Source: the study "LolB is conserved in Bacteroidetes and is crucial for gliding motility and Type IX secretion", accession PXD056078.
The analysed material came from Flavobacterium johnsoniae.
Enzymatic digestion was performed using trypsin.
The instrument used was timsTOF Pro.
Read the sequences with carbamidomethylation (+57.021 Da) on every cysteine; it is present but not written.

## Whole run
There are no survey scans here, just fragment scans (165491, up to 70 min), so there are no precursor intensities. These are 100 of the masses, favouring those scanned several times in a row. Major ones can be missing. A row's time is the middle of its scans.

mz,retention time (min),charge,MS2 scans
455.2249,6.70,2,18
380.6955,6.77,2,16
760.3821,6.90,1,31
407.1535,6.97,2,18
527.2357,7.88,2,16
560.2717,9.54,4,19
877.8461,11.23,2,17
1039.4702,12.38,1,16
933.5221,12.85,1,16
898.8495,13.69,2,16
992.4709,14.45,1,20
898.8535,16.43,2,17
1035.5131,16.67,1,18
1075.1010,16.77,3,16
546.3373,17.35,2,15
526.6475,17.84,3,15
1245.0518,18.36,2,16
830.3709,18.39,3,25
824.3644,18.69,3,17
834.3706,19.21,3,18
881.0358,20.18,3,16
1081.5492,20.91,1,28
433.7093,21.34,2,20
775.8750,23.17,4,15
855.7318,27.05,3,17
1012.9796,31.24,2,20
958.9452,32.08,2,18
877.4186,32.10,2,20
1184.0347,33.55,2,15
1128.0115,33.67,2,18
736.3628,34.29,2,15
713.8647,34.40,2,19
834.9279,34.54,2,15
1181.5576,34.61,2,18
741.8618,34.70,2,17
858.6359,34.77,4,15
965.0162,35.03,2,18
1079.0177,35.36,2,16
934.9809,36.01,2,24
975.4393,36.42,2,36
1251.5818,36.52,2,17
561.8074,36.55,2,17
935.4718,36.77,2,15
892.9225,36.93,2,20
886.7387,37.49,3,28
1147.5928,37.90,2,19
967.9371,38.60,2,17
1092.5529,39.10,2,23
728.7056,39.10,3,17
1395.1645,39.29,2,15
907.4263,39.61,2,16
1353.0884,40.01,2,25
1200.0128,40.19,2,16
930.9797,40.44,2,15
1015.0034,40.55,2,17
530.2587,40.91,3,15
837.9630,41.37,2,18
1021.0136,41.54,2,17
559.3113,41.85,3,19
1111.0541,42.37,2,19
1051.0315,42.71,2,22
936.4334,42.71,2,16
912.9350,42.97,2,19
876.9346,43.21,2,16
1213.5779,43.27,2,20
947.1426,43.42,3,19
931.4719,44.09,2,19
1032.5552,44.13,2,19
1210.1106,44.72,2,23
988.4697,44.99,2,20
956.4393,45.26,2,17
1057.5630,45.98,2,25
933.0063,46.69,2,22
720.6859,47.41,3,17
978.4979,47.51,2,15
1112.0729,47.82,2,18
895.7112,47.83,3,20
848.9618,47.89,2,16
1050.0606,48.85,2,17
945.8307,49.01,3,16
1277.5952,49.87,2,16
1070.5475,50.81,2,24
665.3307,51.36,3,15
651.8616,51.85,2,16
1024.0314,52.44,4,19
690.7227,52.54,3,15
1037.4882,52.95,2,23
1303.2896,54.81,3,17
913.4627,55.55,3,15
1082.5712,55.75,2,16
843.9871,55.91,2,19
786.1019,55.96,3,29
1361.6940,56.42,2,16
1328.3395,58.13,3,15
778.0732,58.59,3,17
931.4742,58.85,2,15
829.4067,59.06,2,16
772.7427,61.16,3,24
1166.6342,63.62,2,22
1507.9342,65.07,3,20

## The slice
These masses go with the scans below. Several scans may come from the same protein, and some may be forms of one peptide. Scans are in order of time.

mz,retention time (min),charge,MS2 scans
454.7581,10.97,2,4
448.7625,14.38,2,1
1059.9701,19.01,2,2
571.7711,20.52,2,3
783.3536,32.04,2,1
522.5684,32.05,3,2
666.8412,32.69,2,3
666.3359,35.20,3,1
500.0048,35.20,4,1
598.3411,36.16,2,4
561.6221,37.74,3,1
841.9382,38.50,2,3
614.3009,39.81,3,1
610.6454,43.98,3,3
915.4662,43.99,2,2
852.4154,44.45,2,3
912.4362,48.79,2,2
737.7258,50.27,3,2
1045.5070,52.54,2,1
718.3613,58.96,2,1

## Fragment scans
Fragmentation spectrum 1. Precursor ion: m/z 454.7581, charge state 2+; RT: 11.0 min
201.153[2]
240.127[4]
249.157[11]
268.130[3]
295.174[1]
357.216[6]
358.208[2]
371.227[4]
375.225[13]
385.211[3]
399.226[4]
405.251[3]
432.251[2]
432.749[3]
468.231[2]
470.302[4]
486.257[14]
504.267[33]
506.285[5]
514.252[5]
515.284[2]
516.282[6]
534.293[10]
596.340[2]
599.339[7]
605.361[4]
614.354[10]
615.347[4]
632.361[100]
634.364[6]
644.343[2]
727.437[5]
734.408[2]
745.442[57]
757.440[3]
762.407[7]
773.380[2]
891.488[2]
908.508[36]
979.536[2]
Peaks accounted for:
249.16: a2
357.22: y3-H2O
371.23: internal-LKE
375.23: y3
405.25: b3
486.26: y4-H2O
504.27: y4
516.28: b4-H2O
534.29: b4
614.35: y5-H2O
615.35: b5-H2O
632.36: y5
727.44: y6-H2O
734.41: a6
745.44: y6
762.41: b6
908.51: precursor
Rank 1: YLKEVEK
Match confidence: confident
Alternative assignments: none close

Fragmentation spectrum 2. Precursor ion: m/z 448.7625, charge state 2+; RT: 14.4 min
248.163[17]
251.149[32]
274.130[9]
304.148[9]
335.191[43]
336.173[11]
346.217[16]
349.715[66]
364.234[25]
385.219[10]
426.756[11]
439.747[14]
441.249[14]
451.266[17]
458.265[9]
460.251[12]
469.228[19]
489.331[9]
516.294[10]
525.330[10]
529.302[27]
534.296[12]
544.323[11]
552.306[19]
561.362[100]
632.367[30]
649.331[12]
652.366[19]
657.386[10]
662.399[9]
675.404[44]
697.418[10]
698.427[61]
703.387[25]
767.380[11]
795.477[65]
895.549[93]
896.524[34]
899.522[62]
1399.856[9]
Peaks accounted for:
248.16: y2
335.19: y3
336.17: b3
349.72: y6++
364.23: internal-HII
451.27: internal-HIIS
544.32: b5-H2O
561.36: y5
698.43: y6
795.48: y7
896.52: precursor
Rank 1: TPHIISTK
Match confidence: leaning
Alternative assignments: none close

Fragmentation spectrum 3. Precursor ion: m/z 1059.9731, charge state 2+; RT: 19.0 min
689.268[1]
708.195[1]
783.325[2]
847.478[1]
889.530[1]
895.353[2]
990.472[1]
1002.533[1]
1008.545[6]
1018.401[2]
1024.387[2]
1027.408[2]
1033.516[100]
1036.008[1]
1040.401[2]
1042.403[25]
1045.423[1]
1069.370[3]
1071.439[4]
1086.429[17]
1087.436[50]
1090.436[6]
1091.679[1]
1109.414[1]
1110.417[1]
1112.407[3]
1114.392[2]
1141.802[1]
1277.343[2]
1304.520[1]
Peaks accounted for: nothing assigned
Rank 1: no reliable match

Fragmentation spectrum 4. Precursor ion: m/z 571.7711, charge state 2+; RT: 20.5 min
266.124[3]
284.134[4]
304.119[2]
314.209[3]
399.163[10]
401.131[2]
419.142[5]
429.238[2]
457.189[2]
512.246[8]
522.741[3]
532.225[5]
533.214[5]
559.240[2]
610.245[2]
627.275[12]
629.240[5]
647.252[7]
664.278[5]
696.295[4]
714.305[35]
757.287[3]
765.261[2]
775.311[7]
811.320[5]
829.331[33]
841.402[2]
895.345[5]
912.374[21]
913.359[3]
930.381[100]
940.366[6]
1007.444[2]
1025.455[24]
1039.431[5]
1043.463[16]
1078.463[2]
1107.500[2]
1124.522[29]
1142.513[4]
Peaks accounted for:
266.12: y2-H2O
284.13: y2
314.21: b3
399.16: y3
419.14: internal-TDSD
429.24: b4
512.25: y4
610.25: y5-NH3
627.28: y5
696.30: y6-H2O
714.31: y6
811.32: y7-H2O
829.33: y7
841.40: b8-H2O
912.37: y8-H2O
913.36: y8-NH3
930.38: y8
1025.46: y9-H2O
1043.46: y9
Rank 1: VLTDSDLDQH
Match confidence: confident
Alternative assignments: none close

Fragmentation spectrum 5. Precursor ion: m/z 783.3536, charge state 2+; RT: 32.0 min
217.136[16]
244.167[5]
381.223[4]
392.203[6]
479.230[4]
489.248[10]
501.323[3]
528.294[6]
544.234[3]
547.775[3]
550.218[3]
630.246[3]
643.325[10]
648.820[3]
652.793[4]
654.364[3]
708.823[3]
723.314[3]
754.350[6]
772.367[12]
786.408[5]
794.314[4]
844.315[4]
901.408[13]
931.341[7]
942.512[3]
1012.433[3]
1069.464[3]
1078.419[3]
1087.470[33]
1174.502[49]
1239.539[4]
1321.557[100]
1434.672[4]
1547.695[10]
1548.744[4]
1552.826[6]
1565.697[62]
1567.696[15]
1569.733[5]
Peaks accounted for:
217.14: a2
244.17: y2
381.22: y3
392.20: b3
479.23: b4
528.29: y4
544.23: y9++
643.33: y5
708.82: y12-H2O++
754.35: y6-H2O
772.37: y6
901.41: y7
1012.43: y8-H2O
1069.46: y9-H2O
1087.47: y9
1174.50: y10
1321.56: y11
1434.67: y12
1565.70: precursor
Rank 1: MLFSGEEEDFHPK
Match confidence: confident
Alternative assignments: none close

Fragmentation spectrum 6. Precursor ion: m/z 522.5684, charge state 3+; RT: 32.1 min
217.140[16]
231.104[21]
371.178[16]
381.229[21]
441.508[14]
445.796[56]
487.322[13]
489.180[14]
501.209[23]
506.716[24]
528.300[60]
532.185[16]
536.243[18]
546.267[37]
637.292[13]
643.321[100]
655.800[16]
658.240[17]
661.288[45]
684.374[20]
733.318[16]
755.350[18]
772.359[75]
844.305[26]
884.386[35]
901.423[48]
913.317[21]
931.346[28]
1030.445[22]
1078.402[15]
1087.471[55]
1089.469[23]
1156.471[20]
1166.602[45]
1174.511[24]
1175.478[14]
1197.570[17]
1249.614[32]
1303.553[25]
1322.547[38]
The same neutral mass as scan 5, at another charge and at about the same time. The peaks in common include scan 5's y3, y4, y5, y6, y7, y9 and y10.
Peaks accounted for:
217.14: a2
381.23: y3
506.72: y8-H2O++
528.30: y4
643.32: y5
661.29: y11++
755.35: y6-NH3
772.36: y6
884.39: y7-NH3
901.42: y7
1030.45: y8
1087.47: y9
1156.47: y10-H2O
1174.51: y10
1303.55: y11-H2O
1322.55: b11
Rank 1: MLFSGEEEDFHPK
Match confidence: confident
Alternative assignments: none close

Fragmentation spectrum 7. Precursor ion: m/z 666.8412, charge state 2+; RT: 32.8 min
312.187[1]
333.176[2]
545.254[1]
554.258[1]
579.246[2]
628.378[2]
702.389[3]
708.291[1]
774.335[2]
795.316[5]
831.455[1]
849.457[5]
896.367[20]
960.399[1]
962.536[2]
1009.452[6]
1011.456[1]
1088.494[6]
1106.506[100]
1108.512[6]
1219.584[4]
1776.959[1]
Peaks accounted for:
333.18: y3
579.25: y5
708.29: y6
795.32: y7
896.37: y8
1009.45: y9
1088.49: y10-H2O
1106.51: y10
1219.58: y11
Rank 1: IIPITSEMDGEK
Match confidence: confident
Alternative assignments: none close

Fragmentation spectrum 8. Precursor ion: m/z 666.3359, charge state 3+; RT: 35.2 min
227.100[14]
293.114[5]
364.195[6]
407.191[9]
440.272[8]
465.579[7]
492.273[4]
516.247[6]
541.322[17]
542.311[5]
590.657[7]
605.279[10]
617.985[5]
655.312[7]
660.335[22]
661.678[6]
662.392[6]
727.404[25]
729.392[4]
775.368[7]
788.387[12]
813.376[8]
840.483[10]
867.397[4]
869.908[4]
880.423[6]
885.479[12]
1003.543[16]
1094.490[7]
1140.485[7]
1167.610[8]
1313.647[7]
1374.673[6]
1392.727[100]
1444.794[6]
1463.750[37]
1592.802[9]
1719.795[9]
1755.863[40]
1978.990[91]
Peaks accounted for:
293.11: internal-YE
440.27: y3
516.25: b4-H2O
541.32: y4
660.34: precursor-H2O+++
727.40: y5
788.39: y12-NH3++
813.38: b7-H2O
840.48: y6
869.91: y13-NH3++
1003.54: y7
1140.49: b9-NH3
1374.67: y10-H2O
1392.73: y10
1463.75: y11
1592.80: y12
1755.86: y13
Rank 1: QIYEAPEYYLWTHKR
Match confidence: confident
Alternative assignments: none close

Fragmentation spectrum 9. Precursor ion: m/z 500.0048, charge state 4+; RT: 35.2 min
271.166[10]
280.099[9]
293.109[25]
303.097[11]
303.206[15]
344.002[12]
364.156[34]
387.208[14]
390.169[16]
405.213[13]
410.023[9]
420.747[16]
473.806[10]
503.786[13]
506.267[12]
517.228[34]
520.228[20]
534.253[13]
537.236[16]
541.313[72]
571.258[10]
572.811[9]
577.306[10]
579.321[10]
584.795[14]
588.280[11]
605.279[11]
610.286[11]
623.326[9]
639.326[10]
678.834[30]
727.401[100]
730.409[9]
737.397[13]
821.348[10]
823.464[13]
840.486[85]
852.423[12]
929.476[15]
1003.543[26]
Same neutral mass as scan 8, in a different charge state and at about the same time. Shared peaks include that scan's y4, y5, y6 and y7.
Peaks accounted for:
271.17: y4++
387.21: b3-H2O
390.17: internal-PEY
405.21: b3
420.75: y6++
517.23: b4-NH3
534.25: b4
541.31: y4
639.33: y9-H2O++
727.40: y5
823.46: y6-NH3
840.49: y6
1003.54: y7
Rank 1: QIYEAPEYYLWTHKR
Match confidence: fairly confident
Alternative assignments: none close

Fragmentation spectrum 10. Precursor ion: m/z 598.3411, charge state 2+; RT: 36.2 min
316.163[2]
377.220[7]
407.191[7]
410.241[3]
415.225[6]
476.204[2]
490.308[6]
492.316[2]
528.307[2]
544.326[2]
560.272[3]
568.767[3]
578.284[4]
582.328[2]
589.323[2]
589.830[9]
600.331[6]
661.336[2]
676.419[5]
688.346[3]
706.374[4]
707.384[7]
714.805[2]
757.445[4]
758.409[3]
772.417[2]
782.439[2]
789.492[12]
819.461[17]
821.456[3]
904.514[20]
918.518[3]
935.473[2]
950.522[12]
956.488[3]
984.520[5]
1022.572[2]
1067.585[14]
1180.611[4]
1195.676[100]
Peaks accounted for:
377.22: y3
407.19: b3
410.24: b7++
490.31: y4
589.83: precursor-NH3++
676.42: y6
706.37: b6
789.49: y7
819.46: b7
904.51: y8
1067.59: y9
1195.68: precursor
Rank 1: KYDLSVIMVK
Match confidence: confident
Alternative assignments: none close

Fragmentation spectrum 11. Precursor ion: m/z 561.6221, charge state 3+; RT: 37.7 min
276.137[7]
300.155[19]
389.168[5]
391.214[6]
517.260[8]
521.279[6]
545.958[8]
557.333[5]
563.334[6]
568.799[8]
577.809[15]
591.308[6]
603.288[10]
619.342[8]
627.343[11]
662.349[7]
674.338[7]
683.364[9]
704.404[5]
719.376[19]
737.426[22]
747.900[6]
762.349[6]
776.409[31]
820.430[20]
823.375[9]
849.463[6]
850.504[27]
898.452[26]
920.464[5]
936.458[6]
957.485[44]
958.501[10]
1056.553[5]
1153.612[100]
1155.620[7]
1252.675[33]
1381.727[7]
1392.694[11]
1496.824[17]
Peaks accounted for:
300.16: internal-GIE
568.80: y11-NH3++
591.31: y5
662.35: y6
719.38: y7
747.90: y14++
776.41: y15++
820.43: y8
957.49: y9
1056.55: y10
1153.61: y11
1252.68: y12
1381.73: y13
Rank 1: MGIEVPVHTGAEMLAK
Match confidence: confident
Alternative assignments: none close

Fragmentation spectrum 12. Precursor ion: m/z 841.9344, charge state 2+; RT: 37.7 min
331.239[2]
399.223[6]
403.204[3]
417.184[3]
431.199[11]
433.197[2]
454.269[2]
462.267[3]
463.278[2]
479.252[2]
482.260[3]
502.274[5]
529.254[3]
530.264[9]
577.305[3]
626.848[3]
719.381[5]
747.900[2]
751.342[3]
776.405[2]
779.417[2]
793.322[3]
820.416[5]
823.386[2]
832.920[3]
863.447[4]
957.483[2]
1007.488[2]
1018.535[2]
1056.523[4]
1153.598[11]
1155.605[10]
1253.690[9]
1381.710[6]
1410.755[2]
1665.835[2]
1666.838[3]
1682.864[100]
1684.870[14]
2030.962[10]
Same neutral mass as scan 11, in a different charge state and at about the same time. Shared peaks include that scan's y7, y8, y9, y11, y13, y14++ and y15++.
Peaks accounted for:
331.24: y3
399.22: internal-GIEV
403.20: a4
431.20: b4
462.27: y4
479.25: y9++
530.26: b5
577.31: y11++
626.85: y12++
719.38: y7
747.90: y14++
776.41: y15++
820.42: y8
832.92: precursor-H2O++
863.45: b8
957.48: y9
1153.60: y11
1381.71: y13
1682.86: precursor
Rank 1: MGIEVPVHTGAEMLAK
Match confidence: confident
Alternative assignments: none close

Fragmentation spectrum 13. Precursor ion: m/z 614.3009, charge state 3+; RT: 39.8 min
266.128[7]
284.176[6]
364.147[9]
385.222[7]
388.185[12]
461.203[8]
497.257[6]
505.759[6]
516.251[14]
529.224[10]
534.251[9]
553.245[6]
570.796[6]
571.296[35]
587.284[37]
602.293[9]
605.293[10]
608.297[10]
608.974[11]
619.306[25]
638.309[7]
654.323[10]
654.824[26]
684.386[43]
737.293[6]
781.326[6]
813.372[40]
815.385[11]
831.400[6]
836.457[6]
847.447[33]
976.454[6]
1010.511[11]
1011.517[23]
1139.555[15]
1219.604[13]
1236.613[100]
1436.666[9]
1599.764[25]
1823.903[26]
Relative to scan 8, this peptide measures about 156.11 Da lighter. Moved by the same mass: that scan's y4 to 385.22 (y3 here), y5 to 571.30 (y4 here), y6 to 684.39 (y5 here), y7 to 847.45 (y6 here), y10 to 1236.61 (y9 here).
Peaks accounted for:
284.18: y2
385.22: y3
388.19: b3-NH3
461.20: internal-YEAP
505.76: y7++
516.25: b4-H2O
534.25: b4
571.30: y4
587.28: b5-H2O
605.29: b5
608.30: precursor-H2O+++
654.32: y10++
684.39: y5
813.37: b7-H2O
831.40: b7
847.45: y6
976.45: b8-H2O
1010.51: y7
1139.56: y8
1236.61: y9
1436.67: y11
1599.76: y12
Rank 1: QIYEAPEYYLWTHK
Match confidence: confident
Alternative assignments: none close

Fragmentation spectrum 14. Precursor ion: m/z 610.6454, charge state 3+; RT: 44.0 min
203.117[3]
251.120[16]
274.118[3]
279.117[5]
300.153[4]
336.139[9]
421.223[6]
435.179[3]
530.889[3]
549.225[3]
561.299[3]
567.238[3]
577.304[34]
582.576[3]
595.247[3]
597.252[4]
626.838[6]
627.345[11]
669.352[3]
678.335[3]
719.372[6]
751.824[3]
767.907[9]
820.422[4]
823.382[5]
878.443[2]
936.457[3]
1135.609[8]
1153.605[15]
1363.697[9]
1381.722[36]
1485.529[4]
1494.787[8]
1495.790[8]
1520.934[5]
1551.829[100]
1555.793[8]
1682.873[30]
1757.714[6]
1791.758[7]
Against scan 12, this peptide measures about 147.06 Da heavier. Recurring here: that scan's y7, y8, y11, y11++, y12++ and y13.
Peaks accounted for:
251.12: a2
279.12: b2
300.15: internal-GIE
336.14: b3
577.30: y11++
626.84: y12++
719.37: y7
767.91: y15-NH3++
820.42: y8
1135.61: y11-H2O
1153.61: y11
1363.70: y13-H2O
1381.72: y13
1494.79: y14
1495.79: y14 iso1
1551.83: y15
1682.87: y16
Rank 1: FMGIEVPVHTGAEMLAK
Match confidence: confident
Alternative assignments: none close

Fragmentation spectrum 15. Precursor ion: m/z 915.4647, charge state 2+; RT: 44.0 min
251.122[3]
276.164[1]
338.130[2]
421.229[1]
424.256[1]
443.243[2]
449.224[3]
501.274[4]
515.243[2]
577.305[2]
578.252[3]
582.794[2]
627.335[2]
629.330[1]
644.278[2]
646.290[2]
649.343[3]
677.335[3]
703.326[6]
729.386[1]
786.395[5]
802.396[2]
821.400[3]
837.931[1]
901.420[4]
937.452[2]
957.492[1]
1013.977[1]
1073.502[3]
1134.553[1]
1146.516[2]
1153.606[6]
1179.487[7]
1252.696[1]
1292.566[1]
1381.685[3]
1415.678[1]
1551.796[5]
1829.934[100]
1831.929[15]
The same neutral mass as scan 14, at another charge and at about the same time. Shared peaks include scan 14's y11, y11++ and y15.
Peaks accounted for:
251.12: a2
421.23: a4
449.22: b4
577.31: y11++
649.34: a6
677.34: b6
957.49: y9
1153.61: y11
1252.70: y12
1551.80: y15
1829.93: precursor
Rank 1: FMGIEVPVHTGAEMLAK
Match confidence: fairly confident
Alternative assignments: none close
Probable co-eluting peptide: NM(ox)VTGAAQM(ox)DGAILVVAATDGPMPQTR, 3+, precursor 916.44. Ions: y7 786.40, y8 901.42, y10 1073.50, b12 1179.49, b13 1292.57

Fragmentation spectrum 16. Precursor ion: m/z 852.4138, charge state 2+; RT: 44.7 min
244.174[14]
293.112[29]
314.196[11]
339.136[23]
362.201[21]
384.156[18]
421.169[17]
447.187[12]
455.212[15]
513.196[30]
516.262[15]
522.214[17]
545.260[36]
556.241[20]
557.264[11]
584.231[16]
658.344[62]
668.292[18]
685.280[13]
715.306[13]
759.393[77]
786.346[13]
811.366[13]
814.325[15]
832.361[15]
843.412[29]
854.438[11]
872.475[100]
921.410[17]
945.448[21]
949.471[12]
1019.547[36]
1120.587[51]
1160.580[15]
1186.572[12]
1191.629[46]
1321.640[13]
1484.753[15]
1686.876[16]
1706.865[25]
Peaks accounted for:
293.11: internal-YE
384.16: b3
513.20: b4
545.26: y5
556.24: a5
584.23: b5
658.34: y6
685.28: b6
759.39: y7
832.36: b7
843.41: precursor-H2O++
872.48: y8
945.45: b8
1019.55: y9
1120.59: y10
1191.63: y11
Rank 1: GYYEATFLTIADDPK
Match confidence: confident
Alternative assignments: none close

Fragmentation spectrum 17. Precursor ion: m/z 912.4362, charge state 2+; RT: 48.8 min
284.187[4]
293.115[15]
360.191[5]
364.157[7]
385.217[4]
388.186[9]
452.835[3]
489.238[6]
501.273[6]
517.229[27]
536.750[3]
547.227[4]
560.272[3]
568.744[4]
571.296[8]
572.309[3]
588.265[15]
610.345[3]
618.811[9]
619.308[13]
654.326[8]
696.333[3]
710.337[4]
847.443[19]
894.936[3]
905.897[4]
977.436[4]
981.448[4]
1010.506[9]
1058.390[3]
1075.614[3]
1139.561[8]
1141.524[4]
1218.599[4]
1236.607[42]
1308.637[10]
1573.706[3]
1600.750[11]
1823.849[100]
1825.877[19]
Against scan 13, the neutral mass is about 17.02 Da lighter. The peaks in common include scan 13's y3, y4, y6, y7, y8, y9 and y10++. Shifted by that mass: scan 13's b4 to 517.23, b5 to 588.27.
Peaks accounted for:
293.12: internal-YE
360.19: a3
385.22: y3
388.19: b3
517.23: b4
560.27: a5
571.30: y4
588.27: b5
618.81: y9++
619.31: y9++ iso1
654.33: y10++
710.34: y11-NH3++
847.44: y6
977.44: b8
1010.51: y7
1139.56: y8
1218.60: y9-H2O
1236.61: y9
Rank 1: (pyro)-QIYEAPEYYLWTHK
Match confidence: confident
Alternative assignments: none close

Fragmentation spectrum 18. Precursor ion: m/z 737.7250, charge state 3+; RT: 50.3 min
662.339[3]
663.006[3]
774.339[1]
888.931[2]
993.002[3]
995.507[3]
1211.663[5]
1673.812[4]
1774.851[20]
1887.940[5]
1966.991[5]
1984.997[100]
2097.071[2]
Compared with scan 7, this peptide measures about 878.49 Da heavier. Moved by the same mass: that scan's y3 to 1211.66 (y10 here), y7 to 1673.81 (y14 here), y8 to 1774.85 (y15 here), y9 to 1887.94 (y16 here), y10 to 1985.00 (y17 here).
Peaks accounted for:
662.34: y17+++
993.00: y17++
1211.66: y10
1673.81: y14
1774.85: y15
1887.94: y16
1966.99: y17-H2O
1985.00: y17
Rank 1: IIPITSEMDGEKFFILTEK
Match confidence: fairly confident
Alternative assignments: none close

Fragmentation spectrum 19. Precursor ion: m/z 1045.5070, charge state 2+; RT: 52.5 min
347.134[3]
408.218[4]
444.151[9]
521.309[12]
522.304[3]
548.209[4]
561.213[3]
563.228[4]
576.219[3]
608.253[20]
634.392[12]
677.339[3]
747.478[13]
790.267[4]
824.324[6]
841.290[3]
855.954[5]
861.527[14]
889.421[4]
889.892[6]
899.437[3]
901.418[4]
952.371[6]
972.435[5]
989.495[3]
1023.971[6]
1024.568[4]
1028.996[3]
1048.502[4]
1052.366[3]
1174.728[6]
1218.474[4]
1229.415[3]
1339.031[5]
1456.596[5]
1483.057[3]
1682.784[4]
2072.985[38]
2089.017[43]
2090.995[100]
Peaks accounted for: nothing assigned
Rank 1: no reliable match

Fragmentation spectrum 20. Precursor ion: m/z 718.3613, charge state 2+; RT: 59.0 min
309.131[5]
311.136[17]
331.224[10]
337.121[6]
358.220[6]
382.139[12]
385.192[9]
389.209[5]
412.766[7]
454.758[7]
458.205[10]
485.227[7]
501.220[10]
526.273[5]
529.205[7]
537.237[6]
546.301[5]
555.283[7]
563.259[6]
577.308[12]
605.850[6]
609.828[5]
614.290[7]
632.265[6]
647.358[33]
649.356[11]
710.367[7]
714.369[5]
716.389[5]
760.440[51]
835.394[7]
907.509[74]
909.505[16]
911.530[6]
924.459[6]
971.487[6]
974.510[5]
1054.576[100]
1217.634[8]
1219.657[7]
Peaks accounted for:
382.14: b3
458.21: internal-YFF
501.22: a4
529.21: b4
647.36: y6
760.44: y7
907.51: y8
1054.58: y9
1217.63: y10
Rank 1: SMYFFLANMLAK
Match confidence: fairly confident
Alternative assignments: none close

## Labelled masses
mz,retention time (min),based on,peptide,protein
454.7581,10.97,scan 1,YLKEVEK,KDO2-lipid IV(A) lauroyltransferase (A0A1M5UKN0)
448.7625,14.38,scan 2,TPHIISTK (uncertain),"Integral membrane protein TerC (A5FHE0), if the peptide is right"
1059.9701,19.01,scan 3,unknown,-
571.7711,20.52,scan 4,VLTDSDLDQH,Integral membrane protein TerC (A5FHE0)
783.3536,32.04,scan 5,MLFSGEEEDFHPK,Integral membrane protein TerC (A5FHE0)
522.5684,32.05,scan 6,MLFSGEEEDFHPK,Integral membrane protein TerC (A5FHE0)
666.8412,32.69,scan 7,IIPITSEMDGEK,Integral membrane protein TerC (A5FHE0)
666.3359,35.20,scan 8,QIYEAPEYYLWTHKR,KDO2-lipid IV(A) lauroyltransferase (A0A1M5UKN0)
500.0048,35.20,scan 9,QIYEAPEYYLWTHKR,KDO2-lipid IV(A) lauroyltransferase (A0A1M5UKN0)
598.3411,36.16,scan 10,KYDLSVIMVK,KDO2-lipid IV(A) lauroyltransferase (A0A1M5UKN0)
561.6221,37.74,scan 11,MGIEVPVHTGAEMLAK,KDO2-lipid IV(A) lauroyltransferase (A0A1M5UKN0)
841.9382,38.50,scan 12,MGIEVPVHTGAEMLAK,KDO2-lipid IV(A) lauroyltransferase (A0A1M5UKN0)
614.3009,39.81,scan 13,QIYEAPEYYLWTHK,KDO2-lipid IV(A) lauroyltransferase (A0A1M5UKN0)
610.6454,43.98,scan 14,FMGIEVPVHTGAEMLAK,KDO2-lipid IV(A) lauroyltransferase (A0A1M5UKN0)
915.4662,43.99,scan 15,FMGIEVPVHTGAEMLAK,KDO2-lipid IV(A) lauroyltransferase (A0A1M5UKN0)
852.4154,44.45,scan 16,GYYEATFLTIADDPK,KDO2-lipid IV(A) lauroyltransferase (A0A1M5UKN0)
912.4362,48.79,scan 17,(pyro)-QIYEAPEYYLWTHK,KDO2-lipid IV(A) lauroyltransferase (A0A1M5UKN0)
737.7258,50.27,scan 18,IIPITSEMDGEKFFILTEK,Integral membrane protein TerC (A5FHE0)
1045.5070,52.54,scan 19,unknown,-
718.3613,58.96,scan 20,SMYFFLANMLAK,Integral membrane protein TerC (A5FHE0)

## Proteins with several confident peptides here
- Scans 1, 8, 9, 10, 11, 12, 13, 14, 15, 16 and 17: 7 peptides of KDO2-lipid IV(A) lauroyltransferase (SAMN05444388_11431, A0A1M5UKN0). These scans cover residues 205-231, 238-252 and 263-284 of its 290 residues.
- Scans 4, 5, 6, 7, 18 and 20: 5 peptides of Integral membrane protein TerC (Fjoh_2343, A5FHE0). These scans cover residues 155-167, 178-196, 249-260 and 315-324 of its 324 residues. Scan 2 may belong here too.